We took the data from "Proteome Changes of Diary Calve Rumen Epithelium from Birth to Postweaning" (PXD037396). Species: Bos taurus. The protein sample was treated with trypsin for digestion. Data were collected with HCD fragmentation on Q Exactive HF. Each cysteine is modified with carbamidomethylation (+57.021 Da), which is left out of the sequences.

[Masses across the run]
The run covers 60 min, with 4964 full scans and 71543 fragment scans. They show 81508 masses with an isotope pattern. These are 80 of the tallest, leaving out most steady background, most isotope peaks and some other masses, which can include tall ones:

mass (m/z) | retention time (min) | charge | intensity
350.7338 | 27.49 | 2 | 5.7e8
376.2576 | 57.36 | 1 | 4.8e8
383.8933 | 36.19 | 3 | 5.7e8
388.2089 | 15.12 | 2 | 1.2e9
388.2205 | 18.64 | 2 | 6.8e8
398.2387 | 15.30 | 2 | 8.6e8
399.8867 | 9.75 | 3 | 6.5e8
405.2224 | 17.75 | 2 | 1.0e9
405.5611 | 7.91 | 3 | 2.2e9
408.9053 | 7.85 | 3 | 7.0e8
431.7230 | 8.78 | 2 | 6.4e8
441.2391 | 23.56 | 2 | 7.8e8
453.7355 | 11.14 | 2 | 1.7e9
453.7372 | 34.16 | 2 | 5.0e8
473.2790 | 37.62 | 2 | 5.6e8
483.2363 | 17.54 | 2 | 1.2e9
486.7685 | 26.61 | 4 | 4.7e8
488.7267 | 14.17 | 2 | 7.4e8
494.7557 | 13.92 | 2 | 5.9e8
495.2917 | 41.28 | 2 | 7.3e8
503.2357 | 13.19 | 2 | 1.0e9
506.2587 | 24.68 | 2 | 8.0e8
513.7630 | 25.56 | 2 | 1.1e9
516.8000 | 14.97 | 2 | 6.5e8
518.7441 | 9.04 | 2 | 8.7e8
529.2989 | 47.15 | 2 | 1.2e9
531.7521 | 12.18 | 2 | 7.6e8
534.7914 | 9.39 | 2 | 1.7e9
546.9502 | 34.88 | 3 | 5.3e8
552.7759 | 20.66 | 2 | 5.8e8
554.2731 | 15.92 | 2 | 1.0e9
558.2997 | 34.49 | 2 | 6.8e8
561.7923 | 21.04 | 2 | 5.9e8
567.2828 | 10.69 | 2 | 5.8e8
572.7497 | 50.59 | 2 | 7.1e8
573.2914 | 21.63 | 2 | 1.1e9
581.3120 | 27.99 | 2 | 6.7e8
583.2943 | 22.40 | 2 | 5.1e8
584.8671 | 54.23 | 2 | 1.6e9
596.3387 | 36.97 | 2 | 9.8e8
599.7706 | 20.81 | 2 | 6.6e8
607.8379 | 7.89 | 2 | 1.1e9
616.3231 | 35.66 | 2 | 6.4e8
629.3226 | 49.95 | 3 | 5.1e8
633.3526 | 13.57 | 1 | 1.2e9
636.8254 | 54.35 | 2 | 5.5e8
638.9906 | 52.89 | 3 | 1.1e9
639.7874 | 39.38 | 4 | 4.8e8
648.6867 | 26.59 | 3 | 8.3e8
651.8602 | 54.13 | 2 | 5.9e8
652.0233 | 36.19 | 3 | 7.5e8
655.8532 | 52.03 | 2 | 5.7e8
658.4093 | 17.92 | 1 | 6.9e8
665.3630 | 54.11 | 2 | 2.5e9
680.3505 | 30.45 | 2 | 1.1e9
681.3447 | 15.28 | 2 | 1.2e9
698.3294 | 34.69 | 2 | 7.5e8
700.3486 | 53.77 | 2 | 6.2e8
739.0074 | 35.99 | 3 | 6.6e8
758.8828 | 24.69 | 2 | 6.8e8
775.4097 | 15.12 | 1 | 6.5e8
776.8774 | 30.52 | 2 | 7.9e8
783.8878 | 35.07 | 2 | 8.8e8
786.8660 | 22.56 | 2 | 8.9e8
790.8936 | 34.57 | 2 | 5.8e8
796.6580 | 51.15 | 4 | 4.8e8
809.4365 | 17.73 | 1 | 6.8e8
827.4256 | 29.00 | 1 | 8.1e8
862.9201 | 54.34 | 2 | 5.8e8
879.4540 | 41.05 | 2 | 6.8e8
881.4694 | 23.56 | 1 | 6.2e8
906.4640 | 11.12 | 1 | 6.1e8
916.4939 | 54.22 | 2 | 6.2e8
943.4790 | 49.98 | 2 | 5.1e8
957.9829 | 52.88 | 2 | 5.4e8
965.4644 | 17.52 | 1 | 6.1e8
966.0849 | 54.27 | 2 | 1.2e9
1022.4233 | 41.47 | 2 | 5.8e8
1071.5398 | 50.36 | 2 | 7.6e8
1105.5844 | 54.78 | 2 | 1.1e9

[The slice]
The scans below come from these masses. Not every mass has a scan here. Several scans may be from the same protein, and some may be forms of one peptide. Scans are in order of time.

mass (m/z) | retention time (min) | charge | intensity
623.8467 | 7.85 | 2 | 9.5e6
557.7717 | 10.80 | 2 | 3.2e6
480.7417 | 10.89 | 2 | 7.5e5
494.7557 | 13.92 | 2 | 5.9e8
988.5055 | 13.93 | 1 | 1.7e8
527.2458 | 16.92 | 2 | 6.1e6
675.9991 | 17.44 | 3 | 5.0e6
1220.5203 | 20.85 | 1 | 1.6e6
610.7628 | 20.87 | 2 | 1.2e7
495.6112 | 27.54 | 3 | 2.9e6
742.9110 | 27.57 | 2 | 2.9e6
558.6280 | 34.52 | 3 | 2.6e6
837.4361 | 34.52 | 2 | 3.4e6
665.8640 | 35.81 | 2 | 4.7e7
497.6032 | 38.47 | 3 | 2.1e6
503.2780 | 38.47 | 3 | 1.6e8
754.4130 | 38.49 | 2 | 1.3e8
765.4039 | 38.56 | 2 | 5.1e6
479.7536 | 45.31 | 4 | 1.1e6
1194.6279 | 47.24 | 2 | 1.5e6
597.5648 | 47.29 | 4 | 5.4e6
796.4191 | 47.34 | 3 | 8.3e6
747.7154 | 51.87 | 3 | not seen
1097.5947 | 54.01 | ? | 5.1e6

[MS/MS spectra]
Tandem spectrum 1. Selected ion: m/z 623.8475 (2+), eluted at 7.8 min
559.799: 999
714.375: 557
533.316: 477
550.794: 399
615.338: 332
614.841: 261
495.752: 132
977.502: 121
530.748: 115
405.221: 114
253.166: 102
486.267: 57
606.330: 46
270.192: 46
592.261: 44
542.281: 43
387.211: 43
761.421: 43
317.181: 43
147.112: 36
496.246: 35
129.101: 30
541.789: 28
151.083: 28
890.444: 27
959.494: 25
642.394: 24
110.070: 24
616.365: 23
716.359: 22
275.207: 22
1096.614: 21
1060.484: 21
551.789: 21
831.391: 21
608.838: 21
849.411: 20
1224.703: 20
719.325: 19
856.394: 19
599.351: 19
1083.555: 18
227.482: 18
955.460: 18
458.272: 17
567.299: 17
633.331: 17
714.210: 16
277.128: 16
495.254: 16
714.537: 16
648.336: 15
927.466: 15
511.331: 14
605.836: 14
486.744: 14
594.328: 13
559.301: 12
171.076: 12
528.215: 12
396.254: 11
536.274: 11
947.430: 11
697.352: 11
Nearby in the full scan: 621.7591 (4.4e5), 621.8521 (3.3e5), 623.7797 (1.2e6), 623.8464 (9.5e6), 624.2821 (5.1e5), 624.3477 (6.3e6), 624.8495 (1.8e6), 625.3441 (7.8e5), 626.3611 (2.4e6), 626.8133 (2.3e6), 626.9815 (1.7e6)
Assignments: no assignments
Proposed peptide: none found

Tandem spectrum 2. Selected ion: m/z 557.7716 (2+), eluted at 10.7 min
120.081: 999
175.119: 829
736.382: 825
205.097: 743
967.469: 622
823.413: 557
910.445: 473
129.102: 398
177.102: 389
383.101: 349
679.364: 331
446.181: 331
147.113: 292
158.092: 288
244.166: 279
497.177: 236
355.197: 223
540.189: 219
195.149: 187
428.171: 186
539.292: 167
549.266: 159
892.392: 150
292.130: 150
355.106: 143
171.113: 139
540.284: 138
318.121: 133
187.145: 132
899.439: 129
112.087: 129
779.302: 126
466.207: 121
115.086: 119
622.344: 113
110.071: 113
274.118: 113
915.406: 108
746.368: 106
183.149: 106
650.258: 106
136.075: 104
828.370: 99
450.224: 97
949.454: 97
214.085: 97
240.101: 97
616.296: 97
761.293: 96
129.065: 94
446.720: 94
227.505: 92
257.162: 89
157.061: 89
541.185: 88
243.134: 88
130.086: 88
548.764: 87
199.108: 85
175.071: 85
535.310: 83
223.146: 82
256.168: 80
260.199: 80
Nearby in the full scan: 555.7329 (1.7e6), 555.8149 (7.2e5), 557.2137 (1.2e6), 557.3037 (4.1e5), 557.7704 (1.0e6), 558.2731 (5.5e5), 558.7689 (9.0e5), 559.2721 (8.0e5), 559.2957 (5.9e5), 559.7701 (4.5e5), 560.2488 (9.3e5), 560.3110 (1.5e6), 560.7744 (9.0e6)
Assignments: 147.113 -> y1 +K; 260.199 -> y2 +I; 535.310 -> y5 +SST; 622.344 -> y6 +S; 679.364 -> y7 +G; 736.382 -> y8 +G; 823.413 -> y9 +S; 910.445 -> y10 +S; 967.469 -> y11 +G; 205.097 -> b2 +FG; 292.130 -> b3 +S; 129.102 -> y1-H2O; 130.086 -> y1-NH3; 446.720 -> y10-H2O^2; 949.454 -> y11-H2O; 274.118 -> b3-H2O; 177.102 -> a2; 548.764 -> prec-H2O^2; 549.266 -> prec-NH3^2; 157.061 -> int. SS-H2O; 175.071 -> int. SS; 120.081 -> Imm-F
Proposed peptide: FGSSGGSSSTIK (almost certain)

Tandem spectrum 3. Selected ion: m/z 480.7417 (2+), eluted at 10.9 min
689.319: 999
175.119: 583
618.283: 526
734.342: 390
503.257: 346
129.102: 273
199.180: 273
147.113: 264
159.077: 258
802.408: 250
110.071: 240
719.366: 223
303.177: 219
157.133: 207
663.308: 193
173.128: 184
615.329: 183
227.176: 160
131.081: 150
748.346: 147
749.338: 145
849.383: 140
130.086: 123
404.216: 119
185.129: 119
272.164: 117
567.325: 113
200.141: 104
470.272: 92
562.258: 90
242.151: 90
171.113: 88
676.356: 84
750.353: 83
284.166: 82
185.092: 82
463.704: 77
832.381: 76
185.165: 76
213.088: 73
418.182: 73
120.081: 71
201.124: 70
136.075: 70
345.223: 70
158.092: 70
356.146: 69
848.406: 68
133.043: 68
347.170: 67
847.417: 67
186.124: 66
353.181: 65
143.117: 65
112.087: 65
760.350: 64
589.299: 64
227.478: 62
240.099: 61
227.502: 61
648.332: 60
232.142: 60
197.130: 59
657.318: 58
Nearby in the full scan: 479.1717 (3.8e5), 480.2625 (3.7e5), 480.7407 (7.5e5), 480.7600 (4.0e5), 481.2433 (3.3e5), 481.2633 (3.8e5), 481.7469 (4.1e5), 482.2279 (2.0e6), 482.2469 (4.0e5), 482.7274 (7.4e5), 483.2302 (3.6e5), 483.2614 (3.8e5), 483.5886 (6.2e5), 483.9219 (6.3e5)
Assignments: 175.119 -> y1 +R; 303.177 -> y2 +Q; 503.257 -> y4 +AE; 618.283 -> y5 +D; 689.319 -> y6 +A; 802.408 -> y7 +I; 159.077 -> b2 +SA; 272.164 -> b3 +I; 158.092 -> y1-NH3; 131.081 -> a2; 112.087 -> Imm-R-NH3
Proposed peptide: SAIADAEQR (almost certain)

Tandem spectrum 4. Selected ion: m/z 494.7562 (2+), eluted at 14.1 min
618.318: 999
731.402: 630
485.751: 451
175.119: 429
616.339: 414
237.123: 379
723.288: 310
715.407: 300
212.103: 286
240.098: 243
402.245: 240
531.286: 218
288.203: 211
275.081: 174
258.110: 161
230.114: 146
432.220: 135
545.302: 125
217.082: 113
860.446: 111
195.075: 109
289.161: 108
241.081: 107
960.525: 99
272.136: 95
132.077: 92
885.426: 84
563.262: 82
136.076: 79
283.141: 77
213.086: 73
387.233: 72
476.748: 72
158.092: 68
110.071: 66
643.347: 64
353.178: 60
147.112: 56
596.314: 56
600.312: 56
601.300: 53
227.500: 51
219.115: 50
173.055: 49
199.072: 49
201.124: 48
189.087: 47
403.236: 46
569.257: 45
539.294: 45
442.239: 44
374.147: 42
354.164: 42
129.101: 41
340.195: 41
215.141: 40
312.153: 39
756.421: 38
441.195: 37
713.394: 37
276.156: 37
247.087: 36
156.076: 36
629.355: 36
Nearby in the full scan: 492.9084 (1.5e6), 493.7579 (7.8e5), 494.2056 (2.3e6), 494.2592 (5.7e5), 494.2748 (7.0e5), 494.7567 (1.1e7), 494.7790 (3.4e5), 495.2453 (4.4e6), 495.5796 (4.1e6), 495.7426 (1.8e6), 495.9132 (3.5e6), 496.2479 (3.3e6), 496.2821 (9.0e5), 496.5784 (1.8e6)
Assignments: 175.119 -> y1 +R; 289.161 -> y2 +N; 402.245 -> y3 +I; 531.286 -> y4 +E; 618.318 -> y5 +S; 731.402 -> y6 +I; 860.446 -> y7 +E; 258.110 -> b2 +QE; 158.092 -> y1-NH3; 272.136 -> y2-NH3; 600.312 -> y5-H2O; 713.394 -> y6-H2O; 240.098 -> b2-H2O; 241.081 -> b2-NH3; 353.178 -> b3-H2O; 354.164 -> b3-NH3; 441.195 -> b4-NH3; 569.257 -> b5-H2O; 230.114 -> a2; 485.751 -> prec-H2O^2; 189.087 -> int. SE-CO; 199.072 -> int. SE-H2O; 201.124 -> int. IS; 217.082 -> int. SE
Proposed peptide: QEISEINR (almost certain)
Probable second peptide in the scan: NCVAIAADR, 2+, precursor 495.24. Ions: 275.081 -> b2; 374.147 -> b3; 432.220 -> y4; 545.302 -> y5; 616.339 -> y6; 715.407 -> y7

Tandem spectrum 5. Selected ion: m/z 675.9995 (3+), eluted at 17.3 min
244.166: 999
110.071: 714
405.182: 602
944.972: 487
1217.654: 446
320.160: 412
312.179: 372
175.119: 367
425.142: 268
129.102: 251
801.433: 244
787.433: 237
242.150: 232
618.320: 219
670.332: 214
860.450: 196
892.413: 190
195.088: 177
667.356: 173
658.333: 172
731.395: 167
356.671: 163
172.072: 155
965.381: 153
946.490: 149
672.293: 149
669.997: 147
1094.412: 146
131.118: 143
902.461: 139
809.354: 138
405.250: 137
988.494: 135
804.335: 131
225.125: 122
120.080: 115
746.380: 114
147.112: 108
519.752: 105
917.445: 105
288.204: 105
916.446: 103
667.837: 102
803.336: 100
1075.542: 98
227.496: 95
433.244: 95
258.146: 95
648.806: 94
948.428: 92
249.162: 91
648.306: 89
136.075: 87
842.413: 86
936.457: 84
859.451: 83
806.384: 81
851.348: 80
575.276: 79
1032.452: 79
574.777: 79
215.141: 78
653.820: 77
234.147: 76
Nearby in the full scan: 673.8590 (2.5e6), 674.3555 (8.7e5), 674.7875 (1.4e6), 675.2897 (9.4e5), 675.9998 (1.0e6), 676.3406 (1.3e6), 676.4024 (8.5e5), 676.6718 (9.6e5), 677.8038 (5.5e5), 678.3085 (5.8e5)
Compared with scan 4, the neutral mass is about 1037.48 Da heavier. The peaks in common include that scan's y1, y5 and y7.
Assignments: 175.119 -> y1 +R; 618.320 -> y5; 860.450 -> y7 +EI; 1217.654 -> y10 +TKQ; 801.433 -> y13^2 +LRN[Deamidated]; 944.972 -> y16^2 +GDD; 195.088 -> b2 +HG; 425.142 -> b4 +DD; 809.354 -> b7 +LRN[Deamidated]; 405.182 -> b7^2; 519.752 -> b9^2 +TK; 648.306 -> b11^2 +QE; 658.333 -> y11-NH3^2; 936.457 -> y16-NH3^2; 574.777 -> b10-H2O^2; 917.445 -> b16-H2O^2; 669.997 -> prec-H2O^3; 670.332 -> prec-NH3^3; 110.071 -> Imm-H; 575.276 -> b10-H2O^2+i; 648.806 -> b11^2+i
Proposed peptide: HGDDLRN[Deamidated]TKQEISEINR (almost certain)

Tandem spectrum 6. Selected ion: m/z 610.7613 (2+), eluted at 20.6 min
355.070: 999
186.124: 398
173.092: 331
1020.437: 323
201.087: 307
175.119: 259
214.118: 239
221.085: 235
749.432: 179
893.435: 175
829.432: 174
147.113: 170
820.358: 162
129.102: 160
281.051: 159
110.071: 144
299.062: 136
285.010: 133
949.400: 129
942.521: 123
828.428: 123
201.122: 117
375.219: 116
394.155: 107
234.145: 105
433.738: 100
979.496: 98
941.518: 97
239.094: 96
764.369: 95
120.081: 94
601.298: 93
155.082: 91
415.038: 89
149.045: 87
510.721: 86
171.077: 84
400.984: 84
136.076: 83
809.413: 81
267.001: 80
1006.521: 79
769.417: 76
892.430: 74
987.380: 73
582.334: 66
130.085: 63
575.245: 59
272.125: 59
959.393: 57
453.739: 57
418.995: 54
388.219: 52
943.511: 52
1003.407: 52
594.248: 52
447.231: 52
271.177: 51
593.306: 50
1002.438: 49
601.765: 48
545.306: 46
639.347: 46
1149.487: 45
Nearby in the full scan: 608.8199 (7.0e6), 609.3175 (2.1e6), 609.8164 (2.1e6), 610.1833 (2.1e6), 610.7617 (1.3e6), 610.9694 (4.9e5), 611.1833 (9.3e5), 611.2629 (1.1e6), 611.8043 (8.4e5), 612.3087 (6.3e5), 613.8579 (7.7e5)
Assignments: 147.113 -> y1 +K; 234.145 -> y2 +S; 949.400 -> y7; 1020.437 -> y8 +A; 510.721 -> y8^2; 1149.487 -> y9 +E; 575.245 -> y9^2; 201.087 -> b2 +AE; 272.125 -> b3 +A; 987.380 -> b8; 129.102 -> y1-H2O; 130.085 -> y1-NH3; 1002.438 -> y8-H2O; 1003.407 -> y8-NH3; 173.092 -> a2; 136.076 -> Imm-Y
Proposed peptide: AEAESWYQSK with a sodium ion in place of a proton (+21.982 Da) (unlocalised) (highly likely)

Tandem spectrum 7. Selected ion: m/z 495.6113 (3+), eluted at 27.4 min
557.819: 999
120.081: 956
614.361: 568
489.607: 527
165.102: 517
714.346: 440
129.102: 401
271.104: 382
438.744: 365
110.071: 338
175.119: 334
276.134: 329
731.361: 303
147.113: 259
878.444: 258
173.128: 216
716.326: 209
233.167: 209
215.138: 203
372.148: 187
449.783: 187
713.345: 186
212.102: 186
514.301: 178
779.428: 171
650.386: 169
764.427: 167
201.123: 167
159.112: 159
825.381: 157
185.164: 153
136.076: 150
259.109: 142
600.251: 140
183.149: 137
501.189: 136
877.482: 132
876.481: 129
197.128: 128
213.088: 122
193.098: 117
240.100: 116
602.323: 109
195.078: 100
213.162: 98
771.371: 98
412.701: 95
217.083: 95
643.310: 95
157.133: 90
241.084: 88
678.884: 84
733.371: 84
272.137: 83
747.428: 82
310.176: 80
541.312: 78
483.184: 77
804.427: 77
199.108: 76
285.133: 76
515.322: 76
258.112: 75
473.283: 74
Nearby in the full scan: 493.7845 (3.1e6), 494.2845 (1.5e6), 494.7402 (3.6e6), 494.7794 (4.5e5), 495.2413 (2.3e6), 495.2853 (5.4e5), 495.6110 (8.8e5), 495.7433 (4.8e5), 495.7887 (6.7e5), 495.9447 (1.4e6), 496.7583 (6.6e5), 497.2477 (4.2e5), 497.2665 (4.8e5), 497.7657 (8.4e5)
Assignments: 175.119 -> y1 +R; 515.322 -> y4 +VIQ; 449.783 -> y7^2 +INR; 514.301 -> y8^2 +E; 557.819 -> y9^2 +S; 614.361 -> y10^2 +I; 678.884 -> y11^2 +E; 258.112 -> b2 +QE; 240.100 -> b2-H2O; 241.084 -> b2-NH3; 489.607 -> prec-H2O^3
Proposed peptide: QEISEINRVIQR (almost certain)

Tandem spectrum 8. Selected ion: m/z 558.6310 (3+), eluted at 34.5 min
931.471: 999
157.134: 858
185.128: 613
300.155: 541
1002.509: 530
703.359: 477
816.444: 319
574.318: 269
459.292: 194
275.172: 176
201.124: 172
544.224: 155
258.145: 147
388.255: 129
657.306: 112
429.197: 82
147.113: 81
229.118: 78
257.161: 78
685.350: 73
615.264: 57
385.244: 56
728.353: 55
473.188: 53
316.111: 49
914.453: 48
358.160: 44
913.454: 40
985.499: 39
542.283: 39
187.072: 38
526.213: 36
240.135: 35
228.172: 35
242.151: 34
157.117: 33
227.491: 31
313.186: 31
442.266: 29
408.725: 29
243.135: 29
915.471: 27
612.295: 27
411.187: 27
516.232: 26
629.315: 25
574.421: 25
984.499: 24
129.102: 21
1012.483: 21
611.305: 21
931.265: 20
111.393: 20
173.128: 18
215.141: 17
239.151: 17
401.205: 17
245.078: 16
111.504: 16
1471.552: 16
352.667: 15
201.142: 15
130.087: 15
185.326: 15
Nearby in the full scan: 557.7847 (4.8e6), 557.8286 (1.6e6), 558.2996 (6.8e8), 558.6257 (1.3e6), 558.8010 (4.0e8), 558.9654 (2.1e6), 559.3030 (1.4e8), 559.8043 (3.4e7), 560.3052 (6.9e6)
Assignments: 147.113 -> y1 +K; 275.172 -> y2 +Q; 388.255 -> y3 +L; 459.292 -> y4 +A; 574.318 -> y5 +D; 703.359 -> y6 +E; 816.444 -> y7 +L; 408.725 -> y7^2; 931.471 -> y8 +D; 1002.509 -> y9 +A; 187.072 -> b2 +DA; 129.102 -> y1-H2O; 130.087 -> y1-NH3; 257.161 -> y2-H2O; 258.145 -> y2-NH3; 442.266 -> y4-NH3; 685.350 -> y6-H2O; 913.454 -> y8-H2O; 914.453 -> y8-NH3; 984.499 -> y9-H2O; 157.134 -> int. LA-CO; 185.128 -> int. LA; 201.124 -> int. DL-CO; 215.141 -> int. LE-CO; 229.118 -> int. DL; 242.151 -> int. LQ; 243.135 -> int. LE; 245.078 -> int. ED; 300.155 -> int. LAD; 313.186 -> int. ALQ; 316.111 -> int. EDA; 358.160 -> int. DLE; 429.197 -> int. ADLE; 473.188 -> int. DLED; 985.499 -> y9-H2O+i
Proposed peptide: DARSKLADLEDALQK as its M+1 isotope (almost certain)

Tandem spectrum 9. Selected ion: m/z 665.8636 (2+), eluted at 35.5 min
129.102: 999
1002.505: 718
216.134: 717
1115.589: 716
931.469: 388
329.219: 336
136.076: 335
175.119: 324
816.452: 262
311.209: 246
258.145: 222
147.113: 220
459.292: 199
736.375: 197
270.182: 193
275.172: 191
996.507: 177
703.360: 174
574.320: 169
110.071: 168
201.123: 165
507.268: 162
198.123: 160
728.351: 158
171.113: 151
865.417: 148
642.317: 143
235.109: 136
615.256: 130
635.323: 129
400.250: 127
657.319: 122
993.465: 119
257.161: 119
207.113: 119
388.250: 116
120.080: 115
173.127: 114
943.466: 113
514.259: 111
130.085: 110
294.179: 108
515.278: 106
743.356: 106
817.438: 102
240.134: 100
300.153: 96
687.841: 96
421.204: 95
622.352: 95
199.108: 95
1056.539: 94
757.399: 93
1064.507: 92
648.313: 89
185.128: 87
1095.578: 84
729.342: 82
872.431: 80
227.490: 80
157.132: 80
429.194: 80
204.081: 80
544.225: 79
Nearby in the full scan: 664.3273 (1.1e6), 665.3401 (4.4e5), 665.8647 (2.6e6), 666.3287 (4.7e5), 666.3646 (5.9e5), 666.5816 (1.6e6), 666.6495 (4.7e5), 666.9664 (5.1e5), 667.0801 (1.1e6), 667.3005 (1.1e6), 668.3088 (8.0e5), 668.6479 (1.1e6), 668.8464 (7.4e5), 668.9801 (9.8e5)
Assignments: 147.113 -> y1 +K; 275.172 -> y2 +Q; 388.250 -> y3 +L; 459.292 -> y4 +A; 574.320 -> y5 +D; 703.360 -> y6 +E; 816.452 -> y7 +L; 931.469 -> y8 +D; 1002.505 -> y9 +A; 1115.589 -> y10 +L; 622.352 -> y11^2 +K; 216.134 -> b2 +SK; 329.219 -> b3 +L; 400.250 -> b4 +A; 515.278 -> b5 +D; 757.399 -> b7 +LE; 872.431 -> b8 +D; 943.466 -> b9 +A; 1056.539 -> b10 +L; 129.102 -> y1-H2O; 130.085 -> y1-NH3; 257.161 -> y2-H2O; 258.145 -> y2-NH3; 198.123 -> b2-H2O; 199.108 -> b2-NH3; 311.209 -> b3-H2O; 157.132 -> int. LA-CO; 185.128 -> int. LA; 300.153 -> int. LAD; 429.194 -> int. ADLE
Proposed peptide: SKLADLEDALQK (almost certain)
Probable second peptide in the scan: RLQEDKEQMAQQLAQETQGFQR, 4+, precursor 666.33. Ions: 175.119 -> y1; 507.268 -> y4; 635.323 -> y5; 642.317 -> b5; 736.375 -> y6; 865.417 -> y7; 993.465 -> y8; 1064.507 -> y9

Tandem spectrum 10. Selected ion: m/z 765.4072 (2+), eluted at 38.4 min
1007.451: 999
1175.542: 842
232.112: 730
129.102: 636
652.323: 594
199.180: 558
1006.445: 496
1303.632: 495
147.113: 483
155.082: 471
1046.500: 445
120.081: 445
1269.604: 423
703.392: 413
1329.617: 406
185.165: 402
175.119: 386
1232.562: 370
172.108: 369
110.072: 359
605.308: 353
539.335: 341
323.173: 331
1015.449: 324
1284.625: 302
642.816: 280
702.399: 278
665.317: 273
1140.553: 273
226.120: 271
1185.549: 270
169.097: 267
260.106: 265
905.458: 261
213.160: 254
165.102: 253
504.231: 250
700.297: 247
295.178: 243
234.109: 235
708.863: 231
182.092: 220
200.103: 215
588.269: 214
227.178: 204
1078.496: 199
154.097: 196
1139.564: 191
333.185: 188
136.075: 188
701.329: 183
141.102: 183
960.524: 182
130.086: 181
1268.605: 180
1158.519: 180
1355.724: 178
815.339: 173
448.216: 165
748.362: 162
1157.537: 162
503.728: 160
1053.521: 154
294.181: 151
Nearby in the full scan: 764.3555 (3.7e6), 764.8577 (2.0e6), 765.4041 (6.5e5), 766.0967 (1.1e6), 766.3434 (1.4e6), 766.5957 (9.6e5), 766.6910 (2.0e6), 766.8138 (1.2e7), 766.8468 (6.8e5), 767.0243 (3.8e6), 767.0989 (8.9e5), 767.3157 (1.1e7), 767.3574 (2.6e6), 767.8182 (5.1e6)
Assignments: 147.113 -> y1 +K; 1046.500 -> y8; 1175.542 -> y9 +E; 588.269 -> y9^2; 1303.632 -> y10 +K; 652.323 -> y10^2; 708.863 -> y11^2 +L; 227.178 -> b2 +LL; 1284.625 -> b10; 642.816 -> b10^2; 129.102 -> y1-H2O; 130.086 -> y1-NH3; 1157.537 -> y9-H2O; 1158.519 -> y9-NH3; 199.180 -> a2; 136.075 -> Imm-Y
Proposed peptide: LLKEYQELMNVK and a sodium ion in place of a proton (+21.982 Da), position not fixed by the fragments (highly likely)

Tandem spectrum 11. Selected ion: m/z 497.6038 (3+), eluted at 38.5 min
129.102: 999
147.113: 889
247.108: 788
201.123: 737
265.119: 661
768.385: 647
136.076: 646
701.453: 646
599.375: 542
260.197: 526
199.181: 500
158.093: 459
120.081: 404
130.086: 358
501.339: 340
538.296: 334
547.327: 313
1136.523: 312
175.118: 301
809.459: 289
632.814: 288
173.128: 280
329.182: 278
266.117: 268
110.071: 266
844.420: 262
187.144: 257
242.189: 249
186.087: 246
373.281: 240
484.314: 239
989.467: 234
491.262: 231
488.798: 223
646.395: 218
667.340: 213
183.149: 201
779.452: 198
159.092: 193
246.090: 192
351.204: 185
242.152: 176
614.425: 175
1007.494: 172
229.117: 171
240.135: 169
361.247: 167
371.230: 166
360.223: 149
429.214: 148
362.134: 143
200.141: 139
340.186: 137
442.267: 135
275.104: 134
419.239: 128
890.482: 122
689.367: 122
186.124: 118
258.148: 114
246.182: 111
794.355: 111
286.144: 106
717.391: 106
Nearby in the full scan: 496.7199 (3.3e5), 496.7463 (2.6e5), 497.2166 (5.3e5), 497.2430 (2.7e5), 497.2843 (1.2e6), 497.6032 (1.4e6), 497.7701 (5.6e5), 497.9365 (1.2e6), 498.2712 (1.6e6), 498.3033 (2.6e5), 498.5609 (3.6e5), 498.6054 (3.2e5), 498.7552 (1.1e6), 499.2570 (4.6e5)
Against scan 10, the neutral mass is about 39.01 Da lighter. The peaks in common include that scan's y1. Shifted by that mass, divided by the ion's charge: scan 10's y8 to 1007.494, y9 to 1136.523, y10^2 to 632.814, y11^2 to 689.367.
Assignments: 147.113 -> y1 +K; 246.182 -> y2 +V; 360.223 -> y3 +N; 491.262 -> y4 +M; 844.420 -> y7 +Q[Ammonia-loss]EL; 1007.494 -> y8 +Y; 1136.523 -> y9 +E; 632.814 -> y10^2 +K; 689.367 -> y11^2 +L; 484.314 -> b4; 129.102 -> y1-H2O; 130.086 -> y1-NH3; 989.467 -> y8-H2O; 199.181 -> a2; 371.230 -> int. LKE; 136.076 -> Imm-Y
Proposed peptide: LLKEYQ[Ammonia-loss]ELMNVK (more likely than not)

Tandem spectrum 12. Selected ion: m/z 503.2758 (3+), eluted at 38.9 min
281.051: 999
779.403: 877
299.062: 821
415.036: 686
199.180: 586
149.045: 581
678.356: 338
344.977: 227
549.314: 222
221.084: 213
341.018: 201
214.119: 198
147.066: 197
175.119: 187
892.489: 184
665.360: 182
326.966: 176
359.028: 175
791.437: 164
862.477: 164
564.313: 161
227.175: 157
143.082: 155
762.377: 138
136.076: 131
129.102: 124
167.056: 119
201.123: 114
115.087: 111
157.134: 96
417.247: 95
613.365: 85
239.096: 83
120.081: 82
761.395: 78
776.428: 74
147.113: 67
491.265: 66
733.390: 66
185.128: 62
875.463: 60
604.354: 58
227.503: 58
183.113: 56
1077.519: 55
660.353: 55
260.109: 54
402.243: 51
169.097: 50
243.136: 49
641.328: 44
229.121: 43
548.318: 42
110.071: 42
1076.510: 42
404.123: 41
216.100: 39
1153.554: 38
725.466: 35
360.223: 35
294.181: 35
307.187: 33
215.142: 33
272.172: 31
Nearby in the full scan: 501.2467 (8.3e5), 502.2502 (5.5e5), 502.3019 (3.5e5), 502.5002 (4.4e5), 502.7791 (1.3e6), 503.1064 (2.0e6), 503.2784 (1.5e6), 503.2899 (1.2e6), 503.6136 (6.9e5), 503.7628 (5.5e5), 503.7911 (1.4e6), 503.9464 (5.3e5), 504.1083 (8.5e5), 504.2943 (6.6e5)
Compared with scan 10, this peptide measures about 21.99 Da lighter. The peaks in common include that scan's b2 and y1. Shifted by that mass, divided by the ion's charge: that scan's y9 to 1153.554, y10^2 to 641.328.
Assignments: 147.113 -> y1 +K; 360.223 -> y3 +NV; 491.265 -> y4 +M; 604.354 -> y5 +L; 733.390 -> y6 +E; 1153.554 -> y9 +EYQ; 641.328 -> y10^2 +K; 227.175 -> b2 +LL; 129.102 -> y1-H2O; 199.180 -> a2; 136.076 -> Imm-Y
Proposed peptide: LLKEYQELMNVK (highly likely)

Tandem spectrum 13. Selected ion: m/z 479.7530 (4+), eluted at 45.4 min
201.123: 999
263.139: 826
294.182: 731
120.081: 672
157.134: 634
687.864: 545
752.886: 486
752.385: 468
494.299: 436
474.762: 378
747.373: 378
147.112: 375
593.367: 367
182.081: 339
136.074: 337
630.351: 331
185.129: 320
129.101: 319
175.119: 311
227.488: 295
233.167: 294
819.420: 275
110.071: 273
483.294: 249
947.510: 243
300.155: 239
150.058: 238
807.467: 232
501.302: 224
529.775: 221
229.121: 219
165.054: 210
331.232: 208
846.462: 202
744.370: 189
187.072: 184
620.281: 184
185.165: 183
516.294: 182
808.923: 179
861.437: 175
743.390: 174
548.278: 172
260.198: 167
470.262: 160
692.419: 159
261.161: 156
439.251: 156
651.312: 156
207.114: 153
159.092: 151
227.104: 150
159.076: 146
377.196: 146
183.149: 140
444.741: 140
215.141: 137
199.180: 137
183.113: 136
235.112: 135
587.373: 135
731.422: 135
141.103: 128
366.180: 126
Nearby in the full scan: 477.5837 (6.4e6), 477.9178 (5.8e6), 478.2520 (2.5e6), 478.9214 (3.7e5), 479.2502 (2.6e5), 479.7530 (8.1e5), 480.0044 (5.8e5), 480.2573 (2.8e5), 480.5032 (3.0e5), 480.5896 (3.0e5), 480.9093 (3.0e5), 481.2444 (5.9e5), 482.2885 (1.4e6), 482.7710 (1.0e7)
Assignments: 175.119 -> y1 +R; 377.196 -> y3 +MA; 620.281 -> y5 +QD; 819.420 -> y7 +AK; 947.510 -> y8 +K; 630.351 -> y11^2 +ALQ; 687.864 -> y12^2 +D; 752.385 -> y13^2 +E; 808.923 -> y14^2 +L; 185.129 -> b2 +LA; 300.155 -> b3 +D; 366.180 -> y6-NH3^2; 529.775 -> y9-NH3^2; 157.134 -> a2; 752.886 -> y13^2+i
Proposed peptide: LADLEDALQKAKQDMAR (almost certain)

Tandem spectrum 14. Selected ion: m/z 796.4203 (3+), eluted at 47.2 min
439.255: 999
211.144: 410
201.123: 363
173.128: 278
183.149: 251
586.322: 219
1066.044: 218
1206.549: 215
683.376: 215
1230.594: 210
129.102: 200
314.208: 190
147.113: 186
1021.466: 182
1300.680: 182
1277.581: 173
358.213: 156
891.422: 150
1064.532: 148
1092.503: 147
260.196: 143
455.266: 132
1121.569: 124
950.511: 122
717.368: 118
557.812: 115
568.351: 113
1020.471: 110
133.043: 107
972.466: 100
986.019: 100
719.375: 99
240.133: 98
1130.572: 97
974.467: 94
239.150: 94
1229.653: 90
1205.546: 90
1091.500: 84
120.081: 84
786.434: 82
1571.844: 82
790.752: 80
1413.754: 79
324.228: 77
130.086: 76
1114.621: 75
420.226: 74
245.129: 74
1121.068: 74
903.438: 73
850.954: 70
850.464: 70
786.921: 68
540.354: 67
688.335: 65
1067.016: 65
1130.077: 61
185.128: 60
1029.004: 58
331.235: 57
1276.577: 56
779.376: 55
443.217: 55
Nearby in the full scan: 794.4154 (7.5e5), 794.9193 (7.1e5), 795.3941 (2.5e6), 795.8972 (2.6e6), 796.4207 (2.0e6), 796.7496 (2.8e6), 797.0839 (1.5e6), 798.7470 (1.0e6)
Assignments: 147.113 -> y1 +K; 260.196 -> y2 +L; 331.235 -> y3 +A; 1114.621 -> y10; 557.812 -> y10^2; 1229.653 -> y11 +D; 1300.680 -> y12 +A; 1413.754 -> y13 +I; 1571.844 -> y15 +SA; 786.434 -> y15^2; 850.464 -> y16^2 +Q; 950.511 -> y18^2 +SL; 986.019 -> y19^2 +A; 1066.044 -> y20^2 +C; 1130.077 -> y21^2 +Q; 688.335 -> b6; 903.438 -> b8 +QS; 974.467 -> b9 +A; 972.466 -> b18^2; 1029.004 -> b19^2 +L; 1064.532 -> b20^2 +A; 1121.068 -> b21^2 +L; 129.102 -> y1-H2O; 130.086 -> y1-NH3; 314.208 -> y3-NH3; 1121.569 -> y21-NH3^2; 239.150 -> b2-H2O; 240.133 -> b2-NH3; 120.081 -> b2-H2O^2; 443.217 -> b8-H2O^2; 790.752 -> prec-NH3^3; 133.043 -> Imm-C(cam); 1130.572 -> y21^2+i
Proposed peptide: KQCASLQSAIADAEQRGELALK (almost certain)

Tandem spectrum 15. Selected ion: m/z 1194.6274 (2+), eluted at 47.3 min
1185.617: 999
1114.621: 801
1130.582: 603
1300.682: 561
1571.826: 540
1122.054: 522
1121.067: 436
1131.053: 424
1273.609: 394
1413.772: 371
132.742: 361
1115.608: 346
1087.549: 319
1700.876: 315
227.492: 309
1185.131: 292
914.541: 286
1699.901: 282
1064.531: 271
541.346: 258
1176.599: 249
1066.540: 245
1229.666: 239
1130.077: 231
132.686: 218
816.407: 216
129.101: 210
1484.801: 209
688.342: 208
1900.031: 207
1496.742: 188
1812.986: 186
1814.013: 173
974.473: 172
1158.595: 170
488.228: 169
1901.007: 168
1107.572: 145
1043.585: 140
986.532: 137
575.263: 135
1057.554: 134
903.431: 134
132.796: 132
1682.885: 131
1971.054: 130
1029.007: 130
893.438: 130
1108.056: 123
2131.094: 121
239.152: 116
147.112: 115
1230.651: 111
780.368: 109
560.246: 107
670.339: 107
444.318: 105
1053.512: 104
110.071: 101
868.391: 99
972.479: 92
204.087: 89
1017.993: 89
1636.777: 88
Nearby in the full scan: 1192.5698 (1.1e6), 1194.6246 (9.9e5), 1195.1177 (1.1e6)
Assignments: 147.112 -> y1 +K; 444.318 -> y4 +LAL; 914.541 -> y8; 1043.585 -> y9 +E; 1114.621 -> y10 +A; 1229.666 -> y11 +D; 1300.682 -> y12 +A; 1413.772 -> y13 +I; 1484.801 -> y14 +A; 1571.826 -> y15 +S; 1699.901 -> y16 +Q; 1812.986 -> y17 +L; 1900.031 -> y18 +S; 1971.054 -> y19 +A; 2131.094 -> y20 +C; 1130.077 -> y21^2 +Q; 488.228 -> b4; 575.263 -> b5 +S; 688.342 -> b6 +L; 816.407 -> b7 +Q; 903.431 -> b8 +S; 974.473 -> b9 +A; 1087.549 -> b10 +I; 1158.595 -> b11 +A; 1273.609 -> b12 +D; 972.479 -> b18^2; 1029.007 -> b19^2 +L; 1064.531 -> b20^2 +A; 1121.067 -> b21^2 +L; 129.101 -> y1-H2O; 1682.885 -> y16-NH3; 239.152 -> b2-H2O; 670.339 -> b6-H2O; 1185.131 -> prec-H2O^2; 1185.617 -> prec-NH3^2; 1130.582 -> y21^2+i
Proposed peptide: KQCASLQSAIADAEQRGELALK as its M+1 isotope (almost certain)

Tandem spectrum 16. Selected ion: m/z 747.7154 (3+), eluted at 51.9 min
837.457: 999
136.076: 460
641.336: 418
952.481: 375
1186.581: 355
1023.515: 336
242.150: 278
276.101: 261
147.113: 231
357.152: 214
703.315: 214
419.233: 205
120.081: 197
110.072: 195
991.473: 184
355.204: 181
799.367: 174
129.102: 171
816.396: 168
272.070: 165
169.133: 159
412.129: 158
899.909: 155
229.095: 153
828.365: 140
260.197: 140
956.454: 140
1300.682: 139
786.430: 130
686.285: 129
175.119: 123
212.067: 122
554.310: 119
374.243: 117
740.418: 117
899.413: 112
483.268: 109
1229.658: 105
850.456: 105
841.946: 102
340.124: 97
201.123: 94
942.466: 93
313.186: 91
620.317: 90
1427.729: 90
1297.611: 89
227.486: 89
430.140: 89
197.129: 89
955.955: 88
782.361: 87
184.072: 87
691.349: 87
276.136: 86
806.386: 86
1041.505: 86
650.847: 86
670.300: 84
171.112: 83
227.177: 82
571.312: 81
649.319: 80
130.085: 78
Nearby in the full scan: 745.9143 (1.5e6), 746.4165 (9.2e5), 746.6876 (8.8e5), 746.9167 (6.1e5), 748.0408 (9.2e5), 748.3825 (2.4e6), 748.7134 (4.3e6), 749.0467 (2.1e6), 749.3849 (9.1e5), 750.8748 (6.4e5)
Relative to scan 14, this peptide measures about 146.11 Da lighter. Recurring here: that scan's y1, y2, y11, y12, y15^2 and y16^2. Moved by the same mass, divided by the ion's charge: scan 14's b9 to 828.365 (b8 here), b18^2 to 899.413 (b17^2 here), b19^2 to 955.955 (b18^2 here), b20^2 to 991.473 (b19^2 here).
Assignments: 147.113 -> y1 +K; 260.197 -> y2 +L; 1229.658 -> y11; 1300.682 -> y12 +A; 650.847 -> y12^2; 786.430 -> y15^2 +SAI; 850.456 -> y16^2 +Q; 670.300 -> b6; 828.365 -> b8 +SA; 806.386 -> b15^2; 899.413 -> b17^2 +GE; 955.955 -> b18^2 +L; 991.473 -> b19^2 +A; 129.102 -> y1-H2O; 130.085 -> y1-NH3; 841.946 -> y16-NH3^2; 272.070 -> b2-NH3; 412.129 -> b4-NH3; 899.909 -> b17^2+i; 956.454 -> b18^2+i
Proposed peptide: QCAS[Dehydrated]LQSAIADAEQRGELALK (highly likely)

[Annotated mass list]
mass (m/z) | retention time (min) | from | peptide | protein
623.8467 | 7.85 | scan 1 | unknown | -
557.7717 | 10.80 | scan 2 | FGSSGGSSSTIK | KRT6A
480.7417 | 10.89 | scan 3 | SAIADAEQR | KRT6A
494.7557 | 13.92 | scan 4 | QEISEINR | KRT6A
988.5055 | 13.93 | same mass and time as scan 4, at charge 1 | QEISEINR | KRT6A
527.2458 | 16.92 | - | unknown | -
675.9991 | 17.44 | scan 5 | HGDDLRN[Deamidated]TKQEISEINR | KRT6A
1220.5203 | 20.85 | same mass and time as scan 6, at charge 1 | AEAESWYQSK plus a sodium ion in place of a proton (+21.982 Da), site not determined | KRT6A
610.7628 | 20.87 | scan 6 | AEAESWYQSK + a sodium ion in place of a proton (+21.982 Da) (site open) | KRT6A
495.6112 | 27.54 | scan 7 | QEISEINRVIQR | KRT6A
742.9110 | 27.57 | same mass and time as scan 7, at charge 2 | QEISEINRVIQR | KRT6A
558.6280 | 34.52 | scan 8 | DARSKLADLEDALQK as its M+1 isotope | KRT6A
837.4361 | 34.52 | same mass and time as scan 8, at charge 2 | DARSKLADLEDALQK as its M+1 isotope | KRT6A
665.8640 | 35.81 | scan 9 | SKLADLEDALQK | KRT6A
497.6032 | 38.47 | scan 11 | LLKEYQ[Ammonia-loss]ELMNVK (uncertain) | KRT6A, if the peptide is right
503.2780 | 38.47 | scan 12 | LLKEYQELMNVK | KRT6A
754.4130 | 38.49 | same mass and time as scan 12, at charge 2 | LLKEYQELMNVK | KRT6A
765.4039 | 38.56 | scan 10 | LLKEYQELMNVK with a sodium ion in place of a proton (+21.982 Da); the site is not settled | KRT6A
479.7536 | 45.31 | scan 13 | LADLEDALQKAKQDMAR | KRT6A
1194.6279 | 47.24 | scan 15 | KQCASLQSAIADAEQRGELALK as its M+1 isotope | KRT6A
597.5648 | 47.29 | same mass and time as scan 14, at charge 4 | KQCASLQSAIADAEQRGELALK | KRT6A
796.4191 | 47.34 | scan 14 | KQCASLQSAIADAEQRGELALK | KRT6A
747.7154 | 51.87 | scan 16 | QCAS[Dehydrated]LQSAIADAEQRGELALK | KRT6A
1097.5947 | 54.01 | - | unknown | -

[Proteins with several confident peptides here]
- Scans 2, 3, 4, 5, 6, 7, 8, 9, 10, 12, 13, 14, 15 and 16: 12 peptides of KRT6A protein (KRT6A, A4FV94). These scans cover residues 350-359, 370-390, 400-455 and 545-556 of its 571 residues. Scan 11 may belong here too.